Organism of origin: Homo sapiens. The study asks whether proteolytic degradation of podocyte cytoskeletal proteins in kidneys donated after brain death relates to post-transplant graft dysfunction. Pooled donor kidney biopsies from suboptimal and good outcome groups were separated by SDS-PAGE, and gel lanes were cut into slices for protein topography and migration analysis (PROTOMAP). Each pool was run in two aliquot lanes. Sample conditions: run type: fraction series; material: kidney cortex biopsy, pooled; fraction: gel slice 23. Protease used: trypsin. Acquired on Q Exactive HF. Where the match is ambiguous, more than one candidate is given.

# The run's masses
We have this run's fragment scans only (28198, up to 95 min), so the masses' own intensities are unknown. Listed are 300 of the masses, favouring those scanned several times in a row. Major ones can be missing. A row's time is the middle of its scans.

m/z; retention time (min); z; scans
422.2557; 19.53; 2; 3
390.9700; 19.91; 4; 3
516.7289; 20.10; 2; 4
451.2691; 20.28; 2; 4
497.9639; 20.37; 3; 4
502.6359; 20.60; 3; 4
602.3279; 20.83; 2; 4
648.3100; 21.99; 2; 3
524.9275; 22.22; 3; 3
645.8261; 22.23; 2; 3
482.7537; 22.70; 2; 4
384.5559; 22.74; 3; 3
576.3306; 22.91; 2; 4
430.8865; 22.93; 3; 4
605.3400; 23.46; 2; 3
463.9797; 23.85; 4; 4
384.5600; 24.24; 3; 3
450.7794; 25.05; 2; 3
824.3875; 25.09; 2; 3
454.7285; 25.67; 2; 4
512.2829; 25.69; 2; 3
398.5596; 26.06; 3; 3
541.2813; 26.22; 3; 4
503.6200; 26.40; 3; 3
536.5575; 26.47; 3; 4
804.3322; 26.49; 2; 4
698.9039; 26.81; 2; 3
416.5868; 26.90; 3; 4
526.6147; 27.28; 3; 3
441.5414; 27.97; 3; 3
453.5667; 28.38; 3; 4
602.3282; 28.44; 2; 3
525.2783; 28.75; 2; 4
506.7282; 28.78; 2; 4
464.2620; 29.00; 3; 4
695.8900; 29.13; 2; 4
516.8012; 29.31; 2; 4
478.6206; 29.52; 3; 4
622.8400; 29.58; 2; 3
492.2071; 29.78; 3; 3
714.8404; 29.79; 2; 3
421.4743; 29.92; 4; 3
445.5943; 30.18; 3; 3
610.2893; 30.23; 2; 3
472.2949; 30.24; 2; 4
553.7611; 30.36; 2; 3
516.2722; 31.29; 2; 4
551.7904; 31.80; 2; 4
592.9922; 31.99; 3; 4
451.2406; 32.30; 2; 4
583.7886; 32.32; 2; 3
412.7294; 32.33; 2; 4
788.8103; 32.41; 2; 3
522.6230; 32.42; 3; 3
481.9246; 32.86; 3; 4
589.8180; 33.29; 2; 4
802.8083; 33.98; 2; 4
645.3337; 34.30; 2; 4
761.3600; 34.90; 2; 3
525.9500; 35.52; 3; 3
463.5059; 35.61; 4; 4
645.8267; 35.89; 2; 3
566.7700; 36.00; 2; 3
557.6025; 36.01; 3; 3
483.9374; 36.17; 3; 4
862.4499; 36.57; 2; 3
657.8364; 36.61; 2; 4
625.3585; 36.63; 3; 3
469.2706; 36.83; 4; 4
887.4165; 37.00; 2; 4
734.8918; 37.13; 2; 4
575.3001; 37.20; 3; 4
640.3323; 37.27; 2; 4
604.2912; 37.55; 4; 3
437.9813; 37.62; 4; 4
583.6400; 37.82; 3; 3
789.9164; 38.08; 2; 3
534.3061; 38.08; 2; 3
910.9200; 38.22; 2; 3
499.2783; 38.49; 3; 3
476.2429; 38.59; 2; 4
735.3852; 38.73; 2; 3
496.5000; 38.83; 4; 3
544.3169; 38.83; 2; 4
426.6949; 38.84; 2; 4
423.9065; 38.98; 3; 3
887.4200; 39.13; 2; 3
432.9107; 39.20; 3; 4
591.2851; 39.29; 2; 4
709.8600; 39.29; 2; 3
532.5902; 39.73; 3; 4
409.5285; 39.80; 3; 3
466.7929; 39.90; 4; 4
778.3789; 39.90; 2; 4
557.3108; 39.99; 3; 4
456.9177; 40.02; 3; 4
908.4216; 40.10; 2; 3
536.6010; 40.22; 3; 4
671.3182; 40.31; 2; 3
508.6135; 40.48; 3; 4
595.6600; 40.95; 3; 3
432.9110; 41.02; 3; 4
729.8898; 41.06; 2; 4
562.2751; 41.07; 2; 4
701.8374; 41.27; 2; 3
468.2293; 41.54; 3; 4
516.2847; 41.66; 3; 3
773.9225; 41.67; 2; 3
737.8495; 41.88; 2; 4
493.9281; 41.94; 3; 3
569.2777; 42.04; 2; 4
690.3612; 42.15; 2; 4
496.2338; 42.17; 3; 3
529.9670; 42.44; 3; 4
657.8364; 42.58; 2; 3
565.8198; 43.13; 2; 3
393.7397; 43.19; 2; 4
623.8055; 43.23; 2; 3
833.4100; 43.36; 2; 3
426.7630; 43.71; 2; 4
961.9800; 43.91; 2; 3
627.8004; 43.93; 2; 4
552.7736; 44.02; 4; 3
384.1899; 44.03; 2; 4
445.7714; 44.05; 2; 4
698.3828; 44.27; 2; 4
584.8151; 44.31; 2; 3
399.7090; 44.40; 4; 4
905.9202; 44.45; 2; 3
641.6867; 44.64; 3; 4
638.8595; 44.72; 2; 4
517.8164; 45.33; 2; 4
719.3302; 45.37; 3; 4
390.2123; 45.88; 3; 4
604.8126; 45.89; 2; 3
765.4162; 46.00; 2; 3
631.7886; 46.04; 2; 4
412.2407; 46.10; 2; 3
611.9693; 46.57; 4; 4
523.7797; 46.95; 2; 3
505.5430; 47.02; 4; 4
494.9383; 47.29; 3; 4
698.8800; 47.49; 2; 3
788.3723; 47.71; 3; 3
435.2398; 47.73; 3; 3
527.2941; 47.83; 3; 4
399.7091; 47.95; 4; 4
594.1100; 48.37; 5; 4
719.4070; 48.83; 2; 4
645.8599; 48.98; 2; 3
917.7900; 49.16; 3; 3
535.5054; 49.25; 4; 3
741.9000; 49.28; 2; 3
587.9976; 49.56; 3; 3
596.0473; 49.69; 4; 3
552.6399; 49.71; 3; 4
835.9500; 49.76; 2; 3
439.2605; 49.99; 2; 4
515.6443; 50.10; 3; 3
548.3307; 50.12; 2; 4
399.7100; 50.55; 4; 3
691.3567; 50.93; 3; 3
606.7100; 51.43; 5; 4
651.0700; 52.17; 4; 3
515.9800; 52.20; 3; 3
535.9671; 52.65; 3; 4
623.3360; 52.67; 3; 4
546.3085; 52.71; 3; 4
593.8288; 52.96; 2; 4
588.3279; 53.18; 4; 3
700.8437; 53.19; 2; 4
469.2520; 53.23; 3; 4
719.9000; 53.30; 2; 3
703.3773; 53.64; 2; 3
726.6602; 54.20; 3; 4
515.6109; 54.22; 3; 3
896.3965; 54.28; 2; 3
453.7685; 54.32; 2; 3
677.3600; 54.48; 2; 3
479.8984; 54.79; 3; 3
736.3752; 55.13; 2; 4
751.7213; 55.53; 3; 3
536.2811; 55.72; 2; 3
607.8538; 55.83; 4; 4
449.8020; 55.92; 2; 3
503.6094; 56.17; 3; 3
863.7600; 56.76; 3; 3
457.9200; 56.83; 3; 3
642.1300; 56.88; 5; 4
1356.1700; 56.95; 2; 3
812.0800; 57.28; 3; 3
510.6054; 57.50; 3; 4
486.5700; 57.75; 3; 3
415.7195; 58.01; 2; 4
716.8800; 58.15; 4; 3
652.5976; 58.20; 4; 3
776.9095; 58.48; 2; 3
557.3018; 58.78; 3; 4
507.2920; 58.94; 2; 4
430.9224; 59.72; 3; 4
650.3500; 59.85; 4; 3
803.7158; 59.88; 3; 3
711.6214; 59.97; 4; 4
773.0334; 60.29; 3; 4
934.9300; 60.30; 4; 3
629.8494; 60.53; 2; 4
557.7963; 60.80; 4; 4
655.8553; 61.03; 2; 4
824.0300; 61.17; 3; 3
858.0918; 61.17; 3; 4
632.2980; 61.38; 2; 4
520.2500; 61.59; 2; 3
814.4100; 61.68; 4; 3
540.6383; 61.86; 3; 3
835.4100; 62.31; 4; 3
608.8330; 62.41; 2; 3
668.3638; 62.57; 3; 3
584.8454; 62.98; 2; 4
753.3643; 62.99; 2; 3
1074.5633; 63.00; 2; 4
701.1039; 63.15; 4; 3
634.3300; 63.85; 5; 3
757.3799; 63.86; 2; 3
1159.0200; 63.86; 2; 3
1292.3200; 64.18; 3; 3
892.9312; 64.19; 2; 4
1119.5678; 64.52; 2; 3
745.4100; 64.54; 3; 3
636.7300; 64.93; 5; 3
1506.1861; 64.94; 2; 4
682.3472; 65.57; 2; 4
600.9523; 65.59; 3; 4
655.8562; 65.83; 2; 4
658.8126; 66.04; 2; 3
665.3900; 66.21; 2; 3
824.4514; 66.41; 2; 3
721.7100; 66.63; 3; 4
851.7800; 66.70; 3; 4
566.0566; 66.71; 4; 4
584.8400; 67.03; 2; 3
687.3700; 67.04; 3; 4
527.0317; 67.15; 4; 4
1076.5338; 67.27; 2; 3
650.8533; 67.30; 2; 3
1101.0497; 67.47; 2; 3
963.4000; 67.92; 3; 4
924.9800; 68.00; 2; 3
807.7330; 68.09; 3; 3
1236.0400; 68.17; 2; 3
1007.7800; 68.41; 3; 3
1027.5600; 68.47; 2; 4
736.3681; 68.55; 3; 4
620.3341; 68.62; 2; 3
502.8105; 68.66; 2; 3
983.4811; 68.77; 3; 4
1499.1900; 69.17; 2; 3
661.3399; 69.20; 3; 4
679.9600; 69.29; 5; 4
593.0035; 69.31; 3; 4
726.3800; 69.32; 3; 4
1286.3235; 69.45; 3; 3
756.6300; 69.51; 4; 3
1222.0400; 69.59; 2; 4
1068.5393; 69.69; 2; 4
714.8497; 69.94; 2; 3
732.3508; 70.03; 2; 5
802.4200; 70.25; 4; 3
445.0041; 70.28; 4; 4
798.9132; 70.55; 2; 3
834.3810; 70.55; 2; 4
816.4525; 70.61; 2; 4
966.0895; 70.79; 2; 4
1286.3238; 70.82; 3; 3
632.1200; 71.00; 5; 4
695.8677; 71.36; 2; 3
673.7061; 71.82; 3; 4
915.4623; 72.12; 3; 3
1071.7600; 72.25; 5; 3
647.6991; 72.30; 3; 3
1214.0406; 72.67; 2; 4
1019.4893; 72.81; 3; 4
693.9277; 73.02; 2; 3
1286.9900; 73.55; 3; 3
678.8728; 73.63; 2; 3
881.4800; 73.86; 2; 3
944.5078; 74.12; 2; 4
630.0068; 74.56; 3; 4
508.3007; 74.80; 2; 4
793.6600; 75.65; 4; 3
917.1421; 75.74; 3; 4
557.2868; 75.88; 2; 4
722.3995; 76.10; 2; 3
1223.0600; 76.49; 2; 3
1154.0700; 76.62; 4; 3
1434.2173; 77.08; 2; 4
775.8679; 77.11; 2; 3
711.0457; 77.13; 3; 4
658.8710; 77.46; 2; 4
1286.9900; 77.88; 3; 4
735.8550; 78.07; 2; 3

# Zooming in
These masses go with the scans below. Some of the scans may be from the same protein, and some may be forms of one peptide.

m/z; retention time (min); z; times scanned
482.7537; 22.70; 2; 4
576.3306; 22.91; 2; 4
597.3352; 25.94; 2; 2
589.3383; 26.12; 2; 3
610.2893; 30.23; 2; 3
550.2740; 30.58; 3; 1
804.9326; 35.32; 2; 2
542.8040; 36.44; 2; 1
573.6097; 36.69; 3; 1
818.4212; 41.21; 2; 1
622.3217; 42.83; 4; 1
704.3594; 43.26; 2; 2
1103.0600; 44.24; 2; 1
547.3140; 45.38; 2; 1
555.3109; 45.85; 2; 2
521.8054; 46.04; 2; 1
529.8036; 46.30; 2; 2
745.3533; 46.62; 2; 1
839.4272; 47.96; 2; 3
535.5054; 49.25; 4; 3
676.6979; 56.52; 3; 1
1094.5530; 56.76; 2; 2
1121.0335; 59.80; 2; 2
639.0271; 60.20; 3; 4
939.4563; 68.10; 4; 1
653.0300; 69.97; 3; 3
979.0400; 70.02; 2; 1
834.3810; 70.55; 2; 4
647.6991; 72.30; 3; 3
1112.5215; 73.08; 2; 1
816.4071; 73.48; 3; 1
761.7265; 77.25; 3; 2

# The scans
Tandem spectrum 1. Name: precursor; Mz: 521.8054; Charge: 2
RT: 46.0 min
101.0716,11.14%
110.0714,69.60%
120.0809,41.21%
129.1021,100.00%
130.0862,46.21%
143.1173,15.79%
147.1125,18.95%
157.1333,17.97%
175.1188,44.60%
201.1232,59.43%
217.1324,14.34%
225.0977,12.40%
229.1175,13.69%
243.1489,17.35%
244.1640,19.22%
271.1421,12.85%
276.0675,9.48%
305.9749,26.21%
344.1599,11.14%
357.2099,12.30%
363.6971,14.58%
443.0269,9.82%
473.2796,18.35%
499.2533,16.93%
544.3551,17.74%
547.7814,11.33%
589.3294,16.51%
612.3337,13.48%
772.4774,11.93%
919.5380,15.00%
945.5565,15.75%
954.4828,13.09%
Top candidate: [Delta:H(2)C(2)]-PFLDIQKR - 0.80; else none of these - 0.20
Assigned peaks: 175.1188 [y1], 120.0809 [Imm-F], 544.3551 [y4], 243.1489 [a2], 499.2533 [b4], 919.5380 [y7], 612.3337 [b5], 271.1421 [b2], 772.4774 [y6], 101.0716 [Imm-Q]

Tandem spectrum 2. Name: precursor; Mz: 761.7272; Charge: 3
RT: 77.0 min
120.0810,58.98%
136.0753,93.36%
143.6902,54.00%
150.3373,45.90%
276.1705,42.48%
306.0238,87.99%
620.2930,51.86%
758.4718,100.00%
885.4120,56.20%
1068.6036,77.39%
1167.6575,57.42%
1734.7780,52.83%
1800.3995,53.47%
Top candidate: THNYGIGAAAC[Carbamidomethyl]VYFGIAASLVK - 0.60; else none of these - 0.40
Assigned peaks: 758.4718 [y8], 136.0753 [Imm-Y], 1068.6036 [y10], 120.0810 [Imm-F], 1167.6575 [y11], 885.4120 [b9]

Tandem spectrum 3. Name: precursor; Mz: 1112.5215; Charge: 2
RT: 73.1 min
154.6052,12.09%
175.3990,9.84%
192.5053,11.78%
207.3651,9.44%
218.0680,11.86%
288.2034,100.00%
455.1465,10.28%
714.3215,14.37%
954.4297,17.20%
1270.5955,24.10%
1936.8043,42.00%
Top candidate: C[Pyro-carbamidomethyl]SVIRDSLLQDGEFSMDLR - 0.35; else none of these - 0.65
Assigned peaks: 288.2034 [y2], 1936.8043 [b17], 1270.5955 [b11], 954.4297 [y8], 714.3215 [b6]

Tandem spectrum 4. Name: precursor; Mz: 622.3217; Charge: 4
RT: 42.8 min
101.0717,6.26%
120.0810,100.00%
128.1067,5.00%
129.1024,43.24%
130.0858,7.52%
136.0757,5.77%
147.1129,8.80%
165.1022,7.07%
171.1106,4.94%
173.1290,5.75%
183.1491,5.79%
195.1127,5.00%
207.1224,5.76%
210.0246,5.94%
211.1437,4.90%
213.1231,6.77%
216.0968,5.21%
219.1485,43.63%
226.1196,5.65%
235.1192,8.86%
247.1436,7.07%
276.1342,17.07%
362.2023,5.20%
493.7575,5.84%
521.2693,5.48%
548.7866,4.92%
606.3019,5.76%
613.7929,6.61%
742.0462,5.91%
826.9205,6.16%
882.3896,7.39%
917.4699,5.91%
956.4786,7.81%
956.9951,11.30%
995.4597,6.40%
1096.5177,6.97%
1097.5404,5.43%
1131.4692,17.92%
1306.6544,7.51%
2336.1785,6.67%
Top candidate: VFQSLPHENKPLTLS[Formyl]NYQTNK - 0.35; else none of these - 0.65
Assigned peaks: 120.0810 [Imm-F], 219.1485 [a2], 129.1024 [y1-H2O], 276.1342 [int FQ], 235.1192 [int PH], 147.1129 [y1], 956.4786 [y16^2], 130.0858 [y1-NH3], 1306.6544 [y11], 882.3896 [y7], 247.1436 [b2], 1096.5177 [y9], 995.4597 [y8], 101.0717 [Imm-Q], 917.4699 [b16^2], 183.1491 [int LP-CO], 136.0757 [Imm-Y], 207.1224 [int PH-CO], 216.0968 [int QS], 362.2023 [y3], 211.1437 [int LP]

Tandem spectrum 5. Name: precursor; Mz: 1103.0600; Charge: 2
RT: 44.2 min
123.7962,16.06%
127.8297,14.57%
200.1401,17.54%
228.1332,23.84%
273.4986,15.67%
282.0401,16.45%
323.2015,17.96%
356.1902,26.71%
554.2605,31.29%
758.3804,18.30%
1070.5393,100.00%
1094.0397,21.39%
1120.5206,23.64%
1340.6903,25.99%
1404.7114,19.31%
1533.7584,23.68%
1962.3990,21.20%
Top candidate: NLQSEVEGVKNIM[Oxidation]TQNVER picked at isotope +1 - 0.90
Assigned peaks: 1070.5393 [prec-CH4SO^2], 554.2605 [b5-H2O], 356.1902 [b3], 228.1332 [b2], 1533.7584 [y13], 1120.5206 [y9], 1094.0397 [prec-NH3^2], 1404.7114 [y12], 758.3804 [y13-H2O^2], 200.1401 [a2]

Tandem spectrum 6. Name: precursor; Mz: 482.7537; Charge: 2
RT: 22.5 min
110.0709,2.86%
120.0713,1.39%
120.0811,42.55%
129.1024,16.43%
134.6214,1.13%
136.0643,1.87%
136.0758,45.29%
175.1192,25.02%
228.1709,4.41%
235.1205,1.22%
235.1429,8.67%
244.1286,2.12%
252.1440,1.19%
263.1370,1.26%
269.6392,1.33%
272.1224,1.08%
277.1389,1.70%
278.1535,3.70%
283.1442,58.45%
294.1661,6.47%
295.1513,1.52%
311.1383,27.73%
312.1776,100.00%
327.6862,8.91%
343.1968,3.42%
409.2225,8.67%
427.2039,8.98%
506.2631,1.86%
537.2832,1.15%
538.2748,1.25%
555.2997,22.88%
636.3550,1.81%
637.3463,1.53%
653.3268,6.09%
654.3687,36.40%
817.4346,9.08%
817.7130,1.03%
Top candidate: FYVKDHR - 0.99
Assigned peaks: 312.1776 [y2], 283.1442 [a2], 136.0758 [Imm-Y], 120.0811 [Imm-F], 654.3687 [y5], 311.1383 [b2], 175.1192 [y1], 555.2997 [y4], 817.4346 [y6], 427.2039 [y3], 327.6862 [y5^2], 409.2225 [y6^2], 235.1429 [int YV-CO], 294.1661 [y2-H2O], 653.3268 [b5], 228.1709 [int VK], 278.1535 [y4^2], 343.1968 [int VKD], 110.0709 [Imm-H], 244.1286 [int KD], 506.2631 [int YVKD], 636.3550 [y5-H2O], 637.3463 [y5-NH3], 295.1513 [y2-NH3], 269.6392 [y4-NH3^2], 263.1370 [int YV], 538.2748 [y4-NH3], 537.2832 [y4-H2O]

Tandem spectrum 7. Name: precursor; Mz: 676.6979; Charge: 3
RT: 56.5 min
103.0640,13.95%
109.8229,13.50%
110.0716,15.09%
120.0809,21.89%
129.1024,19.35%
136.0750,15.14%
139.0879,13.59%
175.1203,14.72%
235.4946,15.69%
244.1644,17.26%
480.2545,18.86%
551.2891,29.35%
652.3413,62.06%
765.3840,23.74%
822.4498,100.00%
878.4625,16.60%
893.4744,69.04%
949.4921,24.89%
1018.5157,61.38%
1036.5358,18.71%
Top candidate: [Delta:H(2)C(2)]-KAYSTTSIASVAGLTAAAYR - 0.30; else none of these - 0.70
Assigned peaks: 822.4498 [y8], 893.4744 [y9], 652.3413 [y6], 1018.5157 [b10-H2O], 551.2891 [y5], 949.4921 [b9], 765.3840 [b7], 480.2545 [y4], 1036.5358 [b10], 878.4625 [b8], 136.0750 [Imm-Y], 175.1203 [y1]

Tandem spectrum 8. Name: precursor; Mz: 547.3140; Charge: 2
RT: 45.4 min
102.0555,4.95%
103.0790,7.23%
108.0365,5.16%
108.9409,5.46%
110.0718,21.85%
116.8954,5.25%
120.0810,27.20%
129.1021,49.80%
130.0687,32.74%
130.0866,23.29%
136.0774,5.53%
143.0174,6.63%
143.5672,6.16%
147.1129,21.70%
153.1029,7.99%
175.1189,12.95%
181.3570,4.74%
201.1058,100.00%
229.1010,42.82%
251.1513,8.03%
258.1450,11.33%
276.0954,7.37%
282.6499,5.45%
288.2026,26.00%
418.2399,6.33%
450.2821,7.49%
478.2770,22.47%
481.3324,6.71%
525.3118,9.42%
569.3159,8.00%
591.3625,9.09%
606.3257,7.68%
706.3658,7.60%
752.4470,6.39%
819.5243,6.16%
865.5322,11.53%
Top candidate: [Delta:H(2)C(2)]-AMINLHIQK - 0.85; else none of these - 0.15
Assigned peaks: 201.1058 [a2], 129.1021 [y1-H2O], 229.1010 [b2], 130.0866 [y1-NH3], 478.2770 [int INLH], 110.0718 [Imm-H], 147.1129 [y1], 865.5322 [y7], 258.1450 [y2-NH3], 525.3118 [y4], 251.1513 [int LH], 569.3159 [b5], 706.3658 [b6], 752.4470 [y6]

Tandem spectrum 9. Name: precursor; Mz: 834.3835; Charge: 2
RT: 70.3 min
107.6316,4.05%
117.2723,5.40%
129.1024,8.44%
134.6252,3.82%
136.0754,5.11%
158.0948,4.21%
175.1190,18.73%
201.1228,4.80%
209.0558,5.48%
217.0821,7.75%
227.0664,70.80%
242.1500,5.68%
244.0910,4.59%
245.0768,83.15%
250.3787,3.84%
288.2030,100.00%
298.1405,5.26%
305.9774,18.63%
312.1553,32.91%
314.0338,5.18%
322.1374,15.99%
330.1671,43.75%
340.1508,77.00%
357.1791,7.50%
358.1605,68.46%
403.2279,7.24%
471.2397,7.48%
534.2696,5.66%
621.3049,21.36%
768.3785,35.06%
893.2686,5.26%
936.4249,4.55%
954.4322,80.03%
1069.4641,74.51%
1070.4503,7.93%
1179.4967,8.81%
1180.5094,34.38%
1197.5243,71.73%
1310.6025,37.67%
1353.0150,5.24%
Top candidate: [Acetyl]-DSLLQDGEFSMDLR - 0.85; else none of these - 0.15
Assigned peaks: 288.2030 [y2], 245.0768 [b2], 954.4322 [y8], 340.1508 [b3-H2O], 1069.4641 [y9], 1197.5243 [y10], 227.0664 [b2-H2O], 358.1605 [b3], 330.1671 [a3], 1310.6025 [y11], 768.3785 [y6], 1180.5094 [y10-NH3], 621.3049 [y5], 175.1190 [y1], 1179.4967 [y10-H2O], 217.0821 [a2], 357.1791 [int LQD], 471.2397 [b4], 403.2279 [y3], 242.1500 [int LQ], 534.2696 [y4], 201.1228 [int SL], 244.0910 [int QD], 936.4249 [y8-H2O], 158.0948 [y1-NH3]

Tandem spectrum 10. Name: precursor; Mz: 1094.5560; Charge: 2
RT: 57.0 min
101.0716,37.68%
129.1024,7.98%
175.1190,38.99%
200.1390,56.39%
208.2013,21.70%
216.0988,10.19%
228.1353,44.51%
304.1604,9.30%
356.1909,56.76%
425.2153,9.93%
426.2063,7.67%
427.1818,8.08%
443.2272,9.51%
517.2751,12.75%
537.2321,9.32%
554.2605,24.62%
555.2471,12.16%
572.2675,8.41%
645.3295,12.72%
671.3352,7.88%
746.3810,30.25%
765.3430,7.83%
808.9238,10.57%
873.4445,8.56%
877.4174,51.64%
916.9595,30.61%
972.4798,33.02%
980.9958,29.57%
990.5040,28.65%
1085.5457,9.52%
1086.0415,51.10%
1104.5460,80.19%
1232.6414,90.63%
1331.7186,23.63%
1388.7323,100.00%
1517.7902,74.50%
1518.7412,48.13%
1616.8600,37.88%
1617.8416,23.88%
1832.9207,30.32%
Top candidate: NLQSEVEGVKNIMTQNVER - 0.99
Assigned peaks: 1388.7323 [y12], 1232.6414 [y10], 1104.5460 [y9], 1517.7902 [y13], 356.1909 [b3], 200.1390 [a2], 877.4174 [y7], 1086.0415 [prec-NH3^2], 228.1353 [b2], 175.1190 [y1], 1616.8600 [y14], 101.0716 [Imm-Q], 972.4798 [y8-H2O], 916.9595 [y16^2], 1832.9207 [y16], 746.3810 [y6], 980.9958 [y17^2], 990.5040 [y8], 554.2605 [b5-H2O], 1331.7186 [y11], 517.2751 [y4], 645.3295 [y5], 555.2471 [b5-NH3], 808.9238 [y14^2], 216.0988 [int QS], 425.2153 [b4-H2O], 1085.5457 [prec-H2O^2], 443.2272 [b4], 304.1604 [y2], 873.4445 [y15^2], 572.2675 [b5], 671.3352 [b6], 426.2063 [b4-NH3]

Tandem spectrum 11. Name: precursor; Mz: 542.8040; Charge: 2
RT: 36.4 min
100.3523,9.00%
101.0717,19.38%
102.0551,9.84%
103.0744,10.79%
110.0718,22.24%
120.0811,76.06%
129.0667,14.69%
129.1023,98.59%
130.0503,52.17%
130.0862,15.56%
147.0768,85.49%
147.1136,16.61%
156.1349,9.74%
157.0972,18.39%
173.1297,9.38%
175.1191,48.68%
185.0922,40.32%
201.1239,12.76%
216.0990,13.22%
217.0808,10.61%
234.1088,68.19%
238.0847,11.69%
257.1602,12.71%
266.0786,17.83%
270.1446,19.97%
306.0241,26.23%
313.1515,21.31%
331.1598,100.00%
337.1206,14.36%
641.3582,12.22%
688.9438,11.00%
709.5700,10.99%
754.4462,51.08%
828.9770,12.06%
Top candidate: GASLKSPLPSQ - 0.99
Assigned peaks: 331.1598 [y3], 147.0768 [y1], 234.1088 [y2], 130.0503 [y1-NH3], 754.4462 [b8], 185.0922 [int SP], 313.1515 [y3-H2O], 101.0717 [a2], 157.0972 [int SP-CO], 129.0667 [b2], 216.0990 [b3], 201.1239 [int SL], 641.3582 [b7], 217.0808 [y2-NH3], 173.1297 [int SL-CO]

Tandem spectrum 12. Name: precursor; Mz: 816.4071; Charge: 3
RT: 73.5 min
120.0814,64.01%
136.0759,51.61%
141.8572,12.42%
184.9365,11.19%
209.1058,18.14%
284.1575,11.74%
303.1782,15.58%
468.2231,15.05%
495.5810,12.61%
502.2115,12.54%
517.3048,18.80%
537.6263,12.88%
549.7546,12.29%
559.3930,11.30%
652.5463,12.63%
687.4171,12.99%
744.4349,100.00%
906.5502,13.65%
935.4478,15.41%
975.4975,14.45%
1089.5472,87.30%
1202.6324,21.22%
Top candidate: [Delta:H(2)C(2)]-EKPDDPLNYFLGGC[Carbamidomethyl]AGGLTLGAR - 0.35; else none of these - 0.65
Assigned peaks: 744.4349 [y8], 1089.5472 [y12], 120.0814 [Imm-F], 136.0759 [Imm-Y], 1202.6324 [y13], 517.3048 [y5], 303.1782 [y3], 935.4478 [b8], 468.2231 [b8^2], 975.4975 [y10], 687.4171 [y7], 549.7546 [b9^2], 284.1575 [b2]

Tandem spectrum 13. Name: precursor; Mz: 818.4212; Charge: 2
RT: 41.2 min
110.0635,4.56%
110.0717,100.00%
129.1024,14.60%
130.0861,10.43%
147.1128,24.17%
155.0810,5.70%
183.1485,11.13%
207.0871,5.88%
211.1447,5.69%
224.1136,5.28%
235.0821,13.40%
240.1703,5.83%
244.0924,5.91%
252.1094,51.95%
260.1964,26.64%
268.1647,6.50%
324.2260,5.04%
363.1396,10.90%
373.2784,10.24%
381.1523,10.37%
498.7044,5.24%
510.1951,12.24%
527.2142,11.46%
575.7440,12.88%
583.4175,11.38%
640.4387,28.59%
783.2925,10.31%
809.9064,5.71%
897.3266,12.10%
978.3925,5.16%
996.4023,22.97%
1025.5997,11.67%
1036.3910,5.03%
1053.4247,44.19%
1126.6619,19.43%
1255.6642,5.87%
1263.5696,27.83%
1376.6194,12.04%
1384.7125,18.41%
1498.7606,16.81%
Top candidate: HNEETGDNVGPLIIK - 0.99
Assigned peaks: 110.0717 [Imm-H], 252.1094 [b2], 1053.4247 [b10], 640.4387 [y6], 1263.5696 [b12], 260.1964 [y2], 147.1128 [y1], 996.4023 [b9], 1498.7606 [y14], 129.1024 [y1-H2O], 235.0821 [b2-NH3], 575.7440 [b11^2], 510.1951 [b4], 897.3266 [b8], 1025.5997 [y10], 527.2142 [b10^2], 583.4175 [y5], 183.1485 [int PL-CO], 363.1396 [b3-H2O], 130.0861 [y1-NH3], 381.1523 [b3], 783.2925 [b7], 373.2784 [y3], 268.1647 [int GPL], 244.0924 [int NE], 809.9064 [prec-NH3^2], 155.0810 [int GP], 211.1447 [int PL], 224.1136 [a2], 498.7044 [b9^2], 978.3925 [b9-H2O], 324.2260 [int PLI], 1036.3910 [b10-NH3]

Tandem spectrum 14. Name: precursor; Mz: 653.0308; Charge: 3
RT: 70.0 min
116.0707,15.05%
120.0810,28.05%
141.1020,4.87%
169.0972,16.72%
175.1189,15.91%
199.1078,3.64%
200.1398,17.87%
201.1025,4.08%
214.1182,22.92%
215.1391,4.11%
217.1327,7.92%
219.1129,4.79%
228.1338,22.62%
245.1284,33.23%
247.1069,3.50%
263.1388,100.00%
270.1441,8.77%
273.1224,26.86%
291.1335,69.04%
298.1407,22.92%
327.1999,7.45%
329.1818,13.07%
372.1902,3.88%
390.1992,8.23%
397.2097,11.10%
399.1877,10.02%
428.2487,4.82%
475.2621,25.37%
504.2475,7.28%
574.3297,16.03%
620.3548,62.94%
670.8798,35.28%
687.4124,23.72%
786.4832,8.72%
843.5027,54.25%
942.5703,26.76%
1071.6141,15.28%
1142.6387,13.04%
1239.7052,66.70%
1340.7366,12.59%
Top candidate: [Acetyl]-TFVNITPAEVGVLVGKDR - 0.85; else none of these - 0.15
Assigned peaks: 263.1388 [a2], 291.1335 [b2], 1239.7052 [y12], 620.3548 [y12^2], 843.5027 [y8], 670.8798 [y13^2], 120.0810 [Imm-F], 273.1224 [b2-H2O], 942.5703 [y9], 475.2621 [y4], 687.4124 [y6], 214.1182 [int VN], 298.1407 [int PAE], 228.1338 [int NI], 200.1398 [int NI-CO], 169.0972 [int PA], 574.3297 [y5], 175.1189 [y1], 1071.6141 [y10], 116.0707 [a1], 329.1818 [int NIT], 397.2097 [int PAEV], 399.1877 [int TPAE], 270.1441 [int TPA], 786.4832 [y7], 390.1992 [b3], 327.1999 [int VNI], 504.2475 [b4], 141.1020 [int PA-CO], 428.2487 [int VNIT], 215.1391 [int IT], 372.1902 [b3-H2O], 199.1078 [int TP]

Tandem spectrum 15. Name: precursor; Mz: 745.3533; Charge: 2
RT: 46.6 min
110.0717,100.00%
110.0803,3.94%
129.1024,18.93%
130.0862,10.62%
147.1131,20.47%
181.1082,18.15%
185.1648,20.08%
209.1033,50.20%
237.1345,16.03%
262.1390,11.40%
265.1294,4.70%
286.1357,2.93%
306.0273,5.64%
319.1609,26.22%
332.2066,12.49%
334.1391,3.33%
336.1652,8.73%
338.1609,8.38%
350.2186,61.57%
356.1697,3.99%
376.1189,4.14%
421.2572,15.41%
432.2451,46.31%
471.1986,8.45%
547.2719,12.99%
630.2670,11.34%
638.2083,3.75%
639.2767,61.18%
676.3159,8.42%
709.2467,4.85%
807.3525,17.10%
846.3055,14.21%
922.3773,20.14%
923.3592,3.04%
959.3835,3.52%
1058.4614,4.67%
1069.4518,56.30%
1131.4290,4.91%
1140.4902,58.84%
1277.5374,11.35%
Top candidate: IVHAFDMEDLGDK - 0.99
Assigned peaks: 110.0717 [Imm-H], 350.2186 [b3], 639.2767 [y11^2], 1140.4902 [y10], 1069.4518 [y9], 209.1033 [int HA], 432.2451 [y4], 319.1609 [y3], 147.1131 [y1], 922.3773 [y8], 185.1648 [a2], 129.1024 [y1-H2O], 181.1082 [int HA-CO], 807.3525 [y7], 237.1345 [int VH], 421.2572 [b4], 547.2719 [y5], 332.2066 [b3-H2O], 262.1390 [y2], 1277.5374 [y11], 630.2670 [y11-H2O^2], 130.0862 [y1-NH3], 471.1986 [int HAFD], 676.3159 [y6], 1058.4614 [b9], 376.1189 [int DME], 356.1697 [int HAF], 334.1391 [int AFD]

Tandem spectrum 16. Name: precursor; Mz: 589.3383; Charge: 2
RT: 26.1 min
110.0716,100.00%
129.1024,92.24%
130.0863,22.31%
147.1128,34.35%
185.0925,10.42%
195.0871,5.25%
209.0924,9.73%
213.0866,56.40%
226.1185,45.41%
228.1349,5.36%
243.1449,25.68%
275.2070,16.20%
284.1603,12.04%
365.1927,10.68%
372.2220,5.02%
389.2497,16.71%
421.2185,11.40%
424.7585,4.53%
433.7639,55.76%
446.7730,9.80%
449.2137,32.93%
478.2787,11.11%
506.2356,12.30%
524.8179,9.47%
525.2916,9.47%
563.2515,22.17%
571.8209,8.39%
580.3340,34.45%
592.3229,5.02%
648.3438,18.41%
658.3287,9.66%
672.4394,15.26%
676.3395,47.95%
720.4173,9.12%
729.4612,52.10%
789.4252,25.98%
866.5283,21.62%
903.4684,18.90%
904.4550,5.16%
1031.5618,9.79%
Top candidate: [Delta:H(2)C(2)]-EGVHGGLINKK - 0.85; else none of these - 0.15
Assigned peaks: 110.0716 [Imm-H], 129.1024 [y1-H2O], 213.0866 [b2], 433.7639 [y8^2], 729.4612 [y7], 676.3395 [b7], 580.3340 [prec-H2O^2], 147.1128 [y1], 449.2137 [b4], 789.4252 [b8], 243.1449 [int NK], 130.0863 [y1-NH3], 563.2515 [b6], 903.4684 [b9], 648.3438 [a7], 389.2497 [y3], 275.2070 [y2], 672.4394 [y6], 506.2356 [b5], 284.1603 [a3], 421.2185 [a4], 365.1927 [int HGGL], 185.0925 [a2], 1031.5618 [b10], 658.3287 [b7-H2O], 228.1349 [int IN], 195.0871 [int HG], 372.2220 [y3-NH3]

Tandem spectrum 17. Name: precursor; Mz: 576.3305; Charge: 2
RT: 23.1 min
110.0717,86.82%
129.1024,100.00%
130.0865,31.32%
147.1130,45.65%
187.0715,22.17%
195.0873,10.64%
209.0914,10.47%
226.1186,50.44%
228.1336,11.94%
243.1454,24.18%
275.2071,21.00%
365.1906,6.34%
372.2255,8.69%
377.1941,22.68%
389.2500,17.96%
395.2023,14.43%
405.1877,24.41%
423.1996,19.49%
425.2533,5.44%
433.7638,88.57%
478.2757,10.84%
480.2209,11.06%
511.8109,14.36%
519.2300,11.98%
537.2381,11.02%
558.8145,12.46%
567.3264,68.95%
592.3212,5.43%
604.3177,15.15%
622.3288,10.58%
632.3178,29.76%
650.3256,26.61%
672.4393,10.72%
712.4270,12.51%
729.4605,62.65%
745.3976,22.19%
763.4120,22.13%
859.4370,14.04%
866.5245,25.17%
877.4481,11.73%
Compared with scan 16, this peptide measures about 26.02 Da lighter. Shared peaks include scan 16's y1, y2, y3, y6, y7 and y8^2. Moved by the same mass: that scan's b2 to 187.0715, b4 to 423.1996, b5 to 480.2209, b6 to 537.2381, b7 to 650.3256.
Top candidate: EGVHGGLINKK - 0.99
Assigned peaks: 129.1024 [y1-H2O], 433.7638 [y8^2], 110.0717 [Imm-H], 567.3264 [prec-H2O^2], 729.4605 [y7], 147.1130 [y1], 130.0865 [y1-NH3], 632.3178 [b7-H2O], 650.3256 [b7], 866.5245 [y8], 405.1877 [b4-H2O], 243.1454 [int NK], 745.3976 [b8-H2O], 187.0715 [b2], 763.4120 [b8], 275.2071 [y2], 423.1996 [b4], 389.2500 [y3], 395.2023 [a4], 511.8109 [y10^2], 859.4370 [b9-H2O], 712.4270 [y7-NH3], 519.2300 [b6-H2O], 228.1336 [int IN], 877.4481 [b9], 480.2209 [b5], 537.2381 [b6], 672.4393 [y6], 195.0873 [int HG], 622.3288 [a7], 372.2255 [y3-NH3], 365.1906 [int HGGL], 425.2533 [y8-NH3^2]

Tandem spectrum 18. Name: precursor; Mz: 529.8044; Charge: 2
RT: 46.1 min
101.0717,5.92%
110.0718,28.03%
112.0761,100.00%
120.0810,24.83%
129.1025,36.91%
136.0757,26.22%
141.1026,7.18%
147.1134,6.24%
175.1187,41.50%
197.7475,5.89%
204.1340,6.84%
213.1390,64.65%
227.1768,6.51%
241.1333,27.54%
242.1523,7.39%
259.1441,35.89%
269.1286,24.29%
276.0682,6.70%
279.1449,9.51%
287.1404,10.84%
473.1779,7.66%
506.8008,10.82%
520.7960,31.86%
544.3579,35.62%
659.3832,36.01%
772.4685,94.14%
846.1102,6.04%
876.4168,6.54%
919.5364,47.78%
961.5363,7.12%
Top candidate: [Acetyl]-PFLDIQKR - 0.99
Assigned peaks: 112.0761 [a1], 772.4685 [y6], 919.5364 [y7], 175.1187 [y1], 659.3832 [y5], 259.1441 [a2], 544.3579 [y4], 520.7960 [prec-H2O^2], 120.0810 [Imm-F], 269.1286 [b2-H2O], 287.1404 [b2], 242.1523 [int IQ], 101.0717 [Imm-Q]

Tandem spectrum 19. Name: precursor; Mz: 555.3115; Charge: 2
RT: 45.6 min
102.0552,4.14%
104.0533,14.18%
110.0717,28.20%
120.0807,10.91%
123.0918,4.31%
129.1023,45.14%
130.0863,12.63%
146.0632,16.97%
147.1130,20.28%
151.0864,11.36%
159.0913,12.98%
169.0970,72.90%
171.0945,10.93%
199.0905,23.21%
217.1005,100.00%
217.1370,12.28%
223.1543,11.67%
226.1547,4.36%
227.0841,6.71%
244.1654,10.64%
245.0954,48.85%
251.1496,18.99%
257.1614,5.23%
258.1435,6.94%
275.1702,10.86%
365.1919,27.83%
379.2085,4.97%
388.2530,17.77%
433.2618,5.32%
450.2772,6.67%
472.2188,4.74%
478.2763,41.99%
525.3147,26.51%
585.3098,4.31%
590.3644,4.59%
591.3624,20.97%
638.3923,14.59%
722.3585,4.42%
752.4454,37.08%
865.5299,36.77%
Compared with scan 8, the neutral mass is about 16.00 Da heavier. The peaks in common include scan 8's y1, y4, y6 and y7. Shifted by that mass: that scan's b2 to 245.0954, b5 to 585.3098, b6 to 722.3585.
Top candidate: [Acetyl]-AMINLHIQK - 0.85; else none of these - 0.15
Assigned peaks: 217.1005 [a2], 245.0954 [b2], 129.1023 [y1-H2O], 478.2763 [int INLH], 752.4454 [y6], 865.5299 [y7], 110.0717 [Imm-H], 365.1919 [int NLH], 525.3147 [y4], 147.1130 [y1], 251.1496 [int LH], 388.2530 [y3], 638.3923 [y5], 104.0533 [Imm-M], 130.0863 [y1-NH3], 223.1543 [int LH-CO], 275.1702 [y2], 258.1435 [y2-NH3], 227.0841 [b2-H2O], 433.2618 [y7^2], 257.1614 [y2-H2O], 379.2085 [int HIQ], 472.2188 [b4], 722.3585 [b6], 585.3098 [b5]

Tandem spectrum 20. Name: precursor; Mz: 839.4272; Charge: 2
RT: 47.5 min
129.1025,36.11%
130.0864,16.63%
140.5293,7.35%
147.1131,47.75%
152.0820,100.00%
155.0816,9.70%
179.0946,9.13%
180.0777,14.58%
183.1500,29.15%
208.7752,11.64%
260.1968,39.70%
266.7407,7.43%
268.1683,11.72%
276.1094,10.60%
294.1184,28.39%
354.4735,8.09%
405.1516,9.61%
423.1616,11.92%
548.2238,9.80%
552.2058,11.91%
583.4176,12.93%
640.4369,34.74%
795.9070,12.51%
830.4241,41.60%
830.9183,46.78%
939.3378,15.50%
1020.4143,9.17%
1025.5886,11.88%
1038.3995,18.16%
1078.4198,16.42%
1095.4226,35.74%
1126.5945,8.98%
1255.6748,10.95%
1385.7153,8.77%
Against scan 13, the neutral mass is about 42.01 Da heavier. The peaks in common include that scan's y1, y2, y5, y6 and y10. Shifted by that mass: that scan's b2 to 294.1184, b3 to 423.1616, b4 to 552.2058, b8 to 939.3378, b9 to 1038.3995.
Top candidate: [Acetyl]-HNEETGDNVGPLIIK - 0.90
Assigned peaks: 152.0820 [a1], 147.1131 [y1], 830.9183 [prec-NH3^2], 830.4241 [prec-H2O^2], 260.1968 [y2], 129.1025 [y1-H2O], 1095.4226 [b10], 640.4369 [y6], 294.1184 [b2], 1038.3995 [b9], 130.0864 [y1-NH3], 1078.4198 [b10-NH3], 939.3378 [b8], 180.0777 [b1], 583.4176 [y5], 423.1616 [b3], 552.2058 [b4], 1025.5886 [y10], 1255.6748 [y12], 276.1094 [b2-H2O], 548.2238 [b10^2], 155.0816 [int GP], 405.1516 [b3-H2O], 1020.4143 [b9-H2O]

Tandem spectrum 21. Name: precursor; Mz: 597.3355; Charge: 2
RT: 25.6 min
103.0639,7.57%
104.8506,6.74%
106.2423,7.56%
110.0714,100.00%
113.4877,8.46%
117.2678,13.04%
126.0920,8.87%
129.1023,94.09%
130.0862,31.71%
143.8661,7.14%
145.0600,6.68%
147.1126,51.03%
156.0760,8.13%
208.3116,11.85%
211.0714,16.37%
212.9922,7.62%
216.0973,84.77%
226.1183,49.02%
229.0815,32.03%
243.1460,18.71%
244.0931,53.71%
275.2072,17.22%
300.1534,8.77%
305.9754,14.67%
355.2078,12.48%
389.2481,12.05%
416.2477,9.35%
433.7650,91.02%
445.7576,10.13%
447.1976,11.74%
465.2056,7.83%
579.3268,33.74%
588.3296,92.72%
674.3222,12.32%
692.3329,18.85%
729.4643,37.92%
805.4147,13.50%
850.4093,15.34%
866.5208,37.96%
Relative to scan 17, the neutral mass is about 42.01 Da heavier. Recurring here: that scan's y1, y2, y3, y7, y8 and y8^2. Shifted by that mass: scan 17's b2 to 229.0815, b4 to 465.2056, b7 to 692.3329, b8 to 805.4147.
Top candidate: [Acetyl]-EGVHGGLINKK - 0.70; else none of these - 0.30
Assigned peaks: 110.0714 [Imm-H], 129.1023 [y1-H2O], 588.3296 [prec-H2O^2], 433.7650 [y8^2], 147.1126 [y1], 866.5208 [y8], 729.4643 [y7], 229.0815 [b2], 130.0862 [y1-NH3], 692.3329 [b7], 243.1460 [int NK], 275.2072 [y2], 211.0714 [b2-H2O], 805.4147 [b8], 674.3222 [b7-H2O], 389.2481 [y3], 447.1976 [b4-H2O], 300.1534 [a3], 465.2056 [b4]

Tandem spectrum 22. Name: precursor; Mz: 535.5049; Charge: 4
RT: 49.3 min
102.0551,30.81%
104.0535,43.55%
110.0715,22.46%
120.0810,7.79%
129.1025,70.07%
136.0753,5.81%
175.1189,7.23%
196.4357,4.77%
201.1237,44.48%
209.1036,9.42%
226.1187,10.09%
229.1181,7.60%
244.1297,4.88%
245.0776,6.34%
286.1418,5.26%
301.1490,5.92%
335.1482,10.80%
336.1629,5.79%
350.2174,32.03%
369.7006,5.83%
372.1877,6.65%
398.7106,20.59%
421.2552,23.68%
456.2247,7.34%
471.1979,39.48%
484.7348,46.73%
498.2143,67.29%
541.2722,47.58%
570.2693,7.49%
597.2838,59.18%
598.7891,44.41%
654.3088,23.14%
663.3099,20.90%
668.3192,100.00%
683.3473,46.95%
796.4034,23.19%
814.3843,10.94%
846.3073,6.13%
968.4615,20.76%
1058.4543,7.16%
Relative to scan 15, the neutral mass is about 649.30 Da heavier. Recurring here: scan 15's b3, b4 and b9. Shifted by that mass: that scan's y1 to 796.4034 (y6 here), y3 to 968.4615 (y8 here).
Top candidate: IVHAFDMEDLGDKAVYC[Carbamidomethyl]R - 0.99
Assigned peaks: 668.3192 [y5], 498.2143 [y3], 597.2838 [y4], 541.2722 [y9^2], 683.3473 [b6], 484.7348 [y8^2], 201.1237 [int DL-CO], 598.7891 [y10^2], 104.0535 [Imm-M], 471.1979 [int HAFD], 350.2174 [b3], 102.0551 [Imm-E], 421.2552 [b4], 796.4034 [y6], 654.3088 [y11-H2O^2], 110.0715 [Imm-H], 663.3099 [y11^2], 968.4615 [y8], 398.7106 [y6^2], 814.3843 [b7], 335.1482 [y2], 209.1036 [int HA], 120.0810 [Imm-F], 229.1181 [int DL], 456.2247 [y7^2], 175.1189 [y1], 1058.4543 [b9], 372.1877 [int GDKA], 245.0776 [int ED], 301.1490 [int GDK], 136.0753 [Imm-Y], 286.1418 [int DLG], 244.1297 [int DK]

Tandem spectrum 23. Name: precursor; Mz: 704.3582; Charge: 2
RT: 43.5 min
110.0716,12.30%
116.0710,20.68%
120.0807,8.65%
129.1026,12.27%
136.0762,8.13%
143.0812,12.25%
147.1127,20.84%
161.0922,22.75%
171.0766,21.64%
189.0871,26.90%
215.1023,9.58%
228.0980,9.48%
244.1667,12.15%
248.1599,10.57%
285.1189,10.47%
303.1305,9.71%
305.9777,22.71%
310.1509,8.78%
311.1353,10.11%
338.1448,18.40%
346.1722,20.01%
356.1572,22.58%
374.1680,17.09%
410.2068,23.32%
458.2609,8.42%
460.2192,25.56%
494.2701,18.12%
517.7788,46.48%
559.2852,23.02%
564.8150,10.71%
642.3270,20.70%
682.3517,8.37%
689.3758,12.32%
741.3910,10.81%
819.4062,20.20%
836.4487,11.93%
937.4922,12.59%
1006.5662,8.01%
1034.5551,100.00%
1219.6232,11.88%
Top candidate: STGGAPTFNVT[Formyl]VTK - 0.85; else none of these - 0.15
Assigned peaks: 1034.5551 [y9], 517.7788 [y9^2], 189.0871 [b2], 460.2192 [int PTFN], 559.2852 [int PTFNV], 161.0922 [a2], 356.1572 [b5-H2O], 171.0766 [b2-H2O], 147.1127 [y1], 346.1722 [a5], 374.1680 [b5], 937.4922 [y8], 689.3758 [y6], 129.1026 [y1-H2O], 836.4487 [y7], 1219.6232 [y12], 248.1599 [y2], 285.1189 [b4-H2O], 303.1305 [b4], 228.0980 [b3-H2O], 120.0807 [Imm-F], 458.2609 [y4-H2O]

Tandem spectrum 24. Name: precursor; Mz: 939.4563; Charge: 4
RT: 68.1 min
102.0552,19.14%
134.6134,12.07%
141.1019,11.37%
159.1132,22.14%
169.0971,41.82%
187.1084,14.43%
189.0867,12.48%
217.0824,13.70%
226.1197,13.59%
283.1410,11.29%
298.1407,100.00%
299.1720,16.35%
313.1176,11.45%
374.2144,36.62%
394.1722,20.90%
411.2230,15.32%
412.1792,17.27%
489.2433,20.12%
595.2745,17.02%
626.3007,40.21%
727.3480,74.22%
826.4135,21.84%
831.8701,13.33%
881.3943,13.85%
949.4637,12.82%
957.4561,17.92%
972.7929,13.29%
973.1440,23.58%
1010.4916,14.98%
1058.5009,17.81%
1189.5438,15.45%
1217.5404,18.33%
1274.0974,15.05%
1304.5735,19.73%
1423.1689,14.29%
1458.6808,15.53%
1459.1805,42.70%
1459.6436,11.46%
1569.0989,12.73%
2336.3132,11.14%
Top candidate: VSEGGPAEIAGLQIGDKIMQVNGWDMTMVTHDQAR - 0.90
Assigned peaks: 298.1407 [b3-H2O], 727.3480 [y6], 169.0971 [b2-H2O], 626.3007 [y5], 374.2144 [y3], 159.1132 [a2], 826.4135 [y7], 489.2433 [y4], 1304.5735 [y11], 102.0552 [Imm-E], 957.4561 [y8], 1058.5009 [y9], 412.1792 [b5-H2O], 595.2745 [y10^2], 299.1720 [int GLQ], 1189.5438 [y10], 411.2230 [int PAEI], 187.1084 [b2], 217.0824 [int SE], 226.1197 [int GPA], 189.0867 [int SE-CO], 283.1410 [int GGPA]

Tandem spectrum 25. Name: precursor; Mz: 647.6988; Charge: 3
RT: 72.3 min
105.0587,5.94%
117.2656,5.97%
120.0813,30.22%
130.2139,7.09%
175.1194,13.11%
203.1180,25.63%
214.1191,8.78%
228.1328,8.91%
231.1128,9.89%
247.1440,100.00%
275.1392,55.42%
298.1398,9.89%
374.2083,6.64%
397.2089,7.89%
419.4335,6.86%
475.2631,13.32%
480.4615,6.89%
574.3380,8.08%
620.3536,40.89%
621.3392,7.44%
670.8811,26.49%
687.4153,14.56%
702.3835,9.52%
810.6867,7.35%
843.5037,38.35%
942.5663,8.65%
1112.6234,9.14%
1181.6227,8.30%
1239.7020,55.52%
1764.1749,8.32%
Against scan 14, the neutral mass is about 16.00 Da lighter. The peaks in common include that scan's y4, y5, y6, y8, y9, y12, y12^2 and y13^2. Moved by the same mass: that scan's b2 to 275.1392, b3 to 374.2083.
Top candidate: [Delta:H(2)C(2)]-TFVNITPAEVGVLVGKDR - 0.85; else none of these - 0.15
Assigned peaks: 247.1440 [a2], 1239.7020 [y12], 275.1392 [b2], 620.3536 [y12^2], 843.5037 [y8], 120.0813 [Imm-F], 670.8811 [y13^2], 687.4153 [y6], 475.2631 [y4], 175.1194 [y1], 298.1398 [int PAE], 702.3835 [b6], 228.1328 [int NI], 214.1191 [int VN], 942.5663 [y9], 574.3380 [y5], 397.2089 [int PAEV], 374.2083 [b3]

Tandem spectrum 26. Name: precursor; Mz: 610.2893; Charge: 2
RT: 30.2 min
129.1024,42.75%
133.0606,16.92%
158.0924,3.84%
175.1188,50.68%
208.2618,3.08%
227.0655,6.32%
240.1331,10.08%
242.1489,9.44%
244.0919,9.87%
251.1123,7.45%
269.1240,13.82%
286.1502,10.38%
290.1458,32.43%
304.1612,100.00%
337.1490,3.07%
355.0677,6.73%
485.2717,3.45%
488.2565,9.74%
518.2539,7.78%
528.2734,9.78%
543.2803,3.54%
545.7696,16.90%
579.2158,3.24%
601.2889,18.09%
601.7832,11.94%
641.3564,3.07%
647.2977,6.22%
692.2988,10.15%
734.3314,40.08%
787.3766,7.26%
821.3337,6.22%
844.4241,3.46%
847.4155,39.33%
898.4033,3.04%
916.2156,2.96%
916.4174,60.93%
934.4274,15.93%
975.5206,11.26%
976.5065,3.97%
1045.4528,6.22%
Top candidate: ERLELC[Carbamidomethyl]DER - 0.99
Assigned peaks: 304.1612 [y2], 916.4174 [b7], 175.1188 [y1], 601.2889 [prec-H2O^2], 545.7696 [y8^2], 934.4274 [y7], 269.1240 [b2-NH3], 601.7832 [prec-NH3^2], 286.1502 [b2], 692.2988 [y5], 528.2734 [b4], 821.3337 [y6], 1045.4528 [b8], 158.0924 [y1-NH3], 579.2158 [y4], 641.3564 [b5], 898.4033 [b7-H2O]

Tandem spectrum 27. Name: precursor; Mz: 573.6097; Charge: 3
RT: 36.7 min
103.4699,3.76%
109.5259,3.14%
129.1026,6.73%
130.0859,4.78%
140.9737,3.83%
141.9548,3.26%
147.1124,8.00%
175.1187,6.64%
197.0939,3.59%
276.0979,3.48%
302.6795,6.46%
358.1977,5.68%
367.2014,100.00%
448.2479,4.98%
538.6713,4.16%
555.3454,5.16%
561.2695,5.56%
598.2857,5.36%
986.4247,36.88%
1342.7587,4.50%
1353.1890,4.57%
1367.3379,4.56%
Top candidate: unknown

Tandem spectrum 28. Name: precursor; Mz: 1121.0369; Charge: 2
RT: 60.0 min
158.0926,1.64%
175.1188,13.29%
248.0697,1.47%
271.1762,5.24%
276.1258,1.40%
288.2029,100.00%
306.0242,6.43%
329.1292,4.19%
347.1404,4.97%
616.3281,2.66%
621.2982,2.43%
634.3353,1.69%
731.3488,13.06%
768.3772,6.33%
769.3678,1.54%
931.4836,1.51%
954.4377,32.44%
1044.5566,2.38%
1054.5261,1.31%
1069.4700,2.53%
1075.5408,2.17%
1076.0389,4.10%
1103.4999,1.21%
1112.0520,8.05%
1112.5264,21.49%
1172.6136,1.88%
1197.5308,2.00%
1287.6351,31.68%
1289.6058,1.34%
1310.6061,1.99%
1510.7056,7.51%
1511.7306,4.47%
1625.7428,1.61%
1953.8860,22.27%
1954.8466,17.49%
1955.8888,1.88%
Against scan 9, this peptide measures about 573.31 Da heavier. Shared peaks include scan 9's y1, y2, y5, y6, y8, y9, y10 and y11. Shifted by that mass: that scan's b3 to 931.4836 (b8 here), b4 to 1044.5566 (b9 here).
Top candidate: C[Carbamidomethyl]SVIRDSLLQDGEFSMDLR - 0.99
Assigned peaks: 288.2029 [y2], 954.4377 [y8], 1287.6351 [b11], 1953.8860 [b17], 1112.5264 [prec-NH3^2], 175.1188 [y1], 731.3488 [b6], 1112.0520 [prec-H2O^2], 1510.7056 [y13], 768.3772 [y6], 271.1762 [y2-NH3], 347.1404 [b3], 329.1292 [b3-H2O], 616.3281 [b5], 1069.4700 [y9], 621.2982 [y5], 1044.5566 [b9], 1197.5308 [y10], 1310.6061 [y11], 1172.6136 [b10], 158.0926 [y1-NH3], 1625.7428 [y14], 931.4836 [b8], 248.0697 [b2]

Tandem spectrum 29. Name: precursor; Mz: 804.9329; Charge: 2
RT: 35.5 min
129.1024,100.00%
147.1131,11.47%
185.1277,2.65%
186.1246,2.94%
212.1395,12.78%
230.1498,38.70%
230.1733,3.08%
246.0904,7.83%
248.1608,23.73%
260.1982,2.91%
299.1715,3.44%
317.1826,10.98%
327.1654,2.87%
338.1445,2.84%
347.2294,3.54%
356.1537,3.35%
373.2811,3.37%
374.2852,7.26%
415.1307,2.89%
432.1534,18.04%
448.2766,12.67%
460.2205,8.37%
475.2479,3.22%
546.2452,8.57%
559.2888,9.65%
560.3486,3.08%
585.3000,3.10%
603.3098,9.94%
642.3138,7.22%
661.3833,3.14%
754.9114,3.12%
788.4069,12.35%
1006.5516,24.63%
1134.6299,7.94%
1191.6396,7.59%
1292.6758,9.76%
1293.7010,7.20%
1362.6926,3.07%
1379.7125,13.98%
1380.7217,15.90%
Top candidate: TKSTGGAPTFNVTVTK - 0.99
Assigned peaks: 129.1024 [y1-H2O], 230.1498 [b2], 1006.5516 [y9], 248.1608 [y2], 1380.7217 [y14 iso1], 1379.7125 [y14], 212.1395 [b2-H2O], 448.2766 [y4], 147.1131 [y1], 317.1826 [b3], 603.3098 [b7], 1292.6758 [y13], 559.2888 [int PTFNV], 460.2205 [int PTFN], 1134.6299 [y11], 1191.6396 [y12], 347.2294 [y3], 299.1715 [b3-H2O], 475.2479 [b5], 661.3833 [y6], 585.3000 [b7-H2O], 1362.6926 [y14-NH3], 327.1654 [int GAPT]

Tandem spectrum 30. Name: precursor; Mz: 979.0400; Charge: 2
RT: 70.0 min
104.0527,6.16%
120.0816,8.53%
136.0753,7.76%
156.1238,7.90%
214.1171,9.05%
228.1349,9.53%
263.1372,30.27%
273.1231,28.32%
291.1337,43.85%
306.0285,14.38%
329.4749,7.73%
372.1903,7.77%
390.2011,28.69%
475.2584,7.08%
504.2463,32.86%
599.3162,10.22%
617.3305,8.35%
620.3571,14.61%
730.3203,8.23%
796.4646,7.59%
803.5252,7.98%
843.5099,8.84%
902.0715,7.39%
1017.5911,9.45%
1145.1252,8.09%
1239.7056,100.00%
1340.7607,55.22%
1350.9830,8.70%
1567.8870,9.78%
Top candidate: [Acetyl]-TFVNITPAEVGVLVGKDR - 0.40; else none of these - 0.60
Assigned peaks: 1239.7056 [y12], 1340.7607 [y13], 291.1337 [b2], 504.2463 [b4], 263.1372 [a2], 390.2011 [b3], 273.1231 [b2-H2O], 620.3571 [y12^2], 599.3162 [b5-H2O], 1567.8870 [y15], 228.1349 [int NI], 214.1171 [int VN], 843.5099 [y8], 120.0816 [Imm-F], 617.3305 [b5], 372.1903 [b3-H2O], 475.2584 [y4]

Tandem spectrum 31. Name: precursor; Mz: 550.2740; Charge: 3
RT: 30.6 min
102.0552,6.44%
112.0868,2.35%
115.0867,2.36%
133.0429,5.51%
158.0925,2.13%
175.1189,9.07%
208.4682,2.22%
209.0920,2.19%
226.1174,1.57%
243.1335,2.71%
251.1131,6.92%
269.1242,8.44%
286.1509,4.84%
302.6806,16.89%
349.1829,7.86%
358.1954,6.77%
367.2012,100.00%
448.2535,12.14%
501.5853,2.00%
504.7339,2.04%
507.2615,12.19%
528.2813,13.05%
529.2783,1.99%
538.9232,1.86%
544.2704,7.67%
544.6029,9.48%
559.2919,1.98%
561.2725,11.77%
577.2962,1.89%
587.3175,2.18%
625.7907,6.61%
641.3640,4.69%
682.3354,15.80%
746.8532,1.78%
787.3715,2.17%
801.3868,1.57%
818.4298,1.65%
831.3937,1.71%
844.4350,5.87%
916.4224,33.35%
Against scan 26, this peptide measures about 429.24 Da heavier. The peaks in common include that scan's b2, b4, b5, b7 and y1.
Top candidate: ERLELC[Carbamidomethyl]DERVSSR - 0.99
Assigned peaks: 367.2012 [y6^2], 916.4224 [b7], 302.6806 [y5^2], 682.3354 [y11^2], 528.2813 [b4], 507.2615 [y12^3], 448.2535 [y4], 561.2725 [y9^2], 544.6029 [prec-NH3^3], 175.1189 [y1], 269.1242 [b2-NH3], 349.1829 [y3], 544.2704 [prec-H2O^3], 358.1954 [y6-H2O^2], 625.7907 [y10^2], 102.0552 [a1], 133.0429 [Imm-C(cam)], 286.1509 [b2], 641.3640 [b5], 243.1335 [int LE], 112.0868 [Imm-R-NH3], 587.3175 [y5-NH3], 158.0925 [y1-NH3], 504.7339 [y8^2], 831.3937 [y7-NH3], 801.3868 [b6]

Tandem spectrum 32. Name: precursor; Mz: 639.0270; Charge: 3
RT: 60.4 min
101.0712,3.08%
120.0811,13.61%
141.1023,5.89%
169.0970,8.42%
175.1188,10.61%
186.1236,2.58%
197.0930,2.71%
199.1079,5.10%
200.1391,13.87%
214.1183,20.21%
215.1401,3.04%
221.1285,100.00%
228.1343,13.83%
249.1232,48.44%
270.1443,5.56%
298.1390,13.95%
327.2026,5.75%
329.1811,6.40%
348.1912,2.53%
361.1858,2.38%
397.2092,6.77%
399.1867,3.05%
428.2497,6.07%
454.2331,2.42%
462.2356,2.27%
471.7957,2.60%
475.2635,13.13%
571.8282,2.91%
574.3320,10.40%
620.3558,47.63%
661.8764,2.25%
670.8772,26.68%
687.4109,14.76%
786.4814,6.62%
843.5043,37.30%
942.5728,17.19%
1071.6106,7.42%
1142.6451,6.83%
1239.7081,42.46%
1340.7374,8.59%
Compared with scan 25, this peptide measures about 26.02 Da lighter. Shared peaks include that scan's y4, y5, y6, y8, y9, y12, y12^2 and y13^2. Shifted by that mass: scan 25's b2 to 249.1232, b3 to 348.1912.
Top candidate: TFVNITPAEVGVLVGKDR - 0.99
Assigned peaks: 221.1285 [a2], 249.1232 [b2], 620.3558 [y12^2], 1239.7081 [y12], 843.5043 [y8], 670.8772 [y13^2], 214.1183 [int VN], 942.5728 [y9], 687.4109 [y6], 298.1390 [int PAE], 200.1391 [int NI-CO], 228.1343 [int NI], 120.0811 [Imm-F], 475.2635 [y4], 175.1188 [y1], 574.3320 [y5], 1340.7374 [y13], 169.0970 [int PA], 1071.6106 [y10], 1142.6451 [y11], 397.2092 [int PAEV], 786.4814 [y7], 329.1811 [int NIT], 428.2497 [int VNIT], 141.1023 [int PA-CO], 327.2026 [int VNI], 270.1443 [int TPA], 199.1079 [int TP], 399.1867 [int TPAE], 215.1401 [int IT], 571.8282 [y11^2], 471.7957 [y9^2], 186.1236 [int GK], 348.1912 [b3], 361.1858 [int FVN], 462.2356 [b4], 661.8764 [y13-H2O^2]

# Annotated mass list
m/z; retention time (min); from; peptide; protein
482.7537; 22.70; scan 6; FYVKDHR; CISD1
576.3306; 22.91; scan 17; EGVHGGLINKK; PFN1
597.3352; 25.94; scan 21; [Acetyl]-EGVHGGLINKK (uncertain); PFN1, if the peptide is right
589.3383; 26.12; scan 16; [Delta:H(2)C(2)]-EGVHGGLINKK; PFN1
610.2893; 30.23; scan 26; ERLELC[Carbamidomethyl]DER; UQCRH
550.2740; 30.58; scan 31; ERLELC[Carbamidomethyl]DERVSSR; UQCRH
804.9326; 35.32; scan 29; TKSTGGAPTFNVTVTK; PFN1
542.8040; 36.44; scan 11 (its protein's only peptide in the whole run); GASLKSPLPSQ; MRPL52 (rests on one peptide)
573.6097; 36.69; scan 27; unknown; -
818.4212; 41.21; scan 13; HNEETGDNVGPLIIK; CISD1
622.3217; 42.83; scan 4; VFQSLPHENKPLTLS[Formyl]NYQTNK (only a guess); CSTB, if the peptide is right
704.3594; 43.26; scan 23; STGGAPTFNVT[Formyl]VTK; PFN1
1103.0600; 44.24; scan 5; NLQSEVEGVKNIM[Oxidation]TQNVER picked at isotope +1; VAMP8
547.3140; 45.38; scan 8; [Delta:H(2)C(2)]-AMINLHIQK; CISD1
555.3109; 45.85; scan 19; [Acetyl]-AMINLHIQK; CISD1
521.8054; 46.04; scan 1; [Delta:H(2)C(2)]-PFLDIQKR (uncertain); NDUFS5, if the peptide is right
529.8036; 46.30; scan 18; [Acetyl]-PFLDIQKR; NDUFS5
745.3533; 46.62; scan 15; IVHAFDMEDLGDK; CISD1
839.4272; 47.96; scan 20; [Acetyl]-HNEETGDNVGPLIIK; CISD1
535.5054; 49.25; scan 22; IVHAFDMEDLGDKAVYC[Carbamidomethyl]R; CISD1
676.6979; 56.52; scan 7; [Delta:H(2)C(2)]-KAYSTTSIASVAGLTAAAYR (only a guess); NDUFA11, if the peptide is right
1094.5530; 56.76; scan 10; NLQSEVEGVKNIMTQNVER; VAMP8
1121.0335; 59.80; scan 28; C[Carbamidomethyl]SVIRDSLLQDGEFSMDLR; PFN1
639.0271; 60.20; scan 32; TFVNITPAEVGVLVGKDR; PFN1
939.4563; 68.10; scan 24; VSEGGPAEIAGLQIGDKIMQVNGWDMTMVTHDQAR; TAX1BP3
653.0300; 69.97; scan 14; [Acetyl]-TFVNITPAEVGVLVGKDR; PFN1
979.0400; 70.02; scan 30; [Acetyl]-TFVNITPAEVGVLVGKDR (only a guess); PFN1, if the peptide is right
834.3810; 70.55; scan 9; [Acetyl]-DSLLQDGEFSMDLR; PFN1
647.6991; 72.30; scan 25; [Delta:H(2)C(2)]-TFVNITPAEVGVLVGKDR; PFN1
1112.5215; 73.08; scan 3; C[Pyro-carbamidomethyl]SVIRDSLLQDGEFSMDLR (only a guess); PFN1, if the peptide is right
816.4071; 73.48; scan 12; [Delta:H(2)C(2)]-EKPDDPLNYFLGGC[Carbamidomethyl]AGGLTLGAR (only a guess); NDUFA11, if the peptide is right
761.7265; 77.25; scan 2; THNYGIGAAAC[Carbamidomethyl]VYFGIAASLVK (uncertain); NDUFA11, if the peptide is right

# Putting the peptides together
- Scans 6, 8, 13, 15, 19, 20 and 22: 5 peptides of CDGSH iron-sulfur domain-containing protein 1 (CISD1, Q9NZ45). These scans cover residues 34-40, 43-51, 56-73 and 90-104 of its 108 residues.
- Scans 9, 14, 16, 17, 23, 25, 28, 29 and 32: 6 peptides of Profilin-1 (PFN1, P07737). These scans cover residues 39-56, 71-105 and 117-127 of its 140 residues. Scans 3, 21 and 30 may belong here too.
- Scans 26 and 31: 2 peptides of Cytochrome b-c1 complex subunit 6, mitochondrial (UQCRH, P07919). These scans cover residues 48-60 of its 91 residues.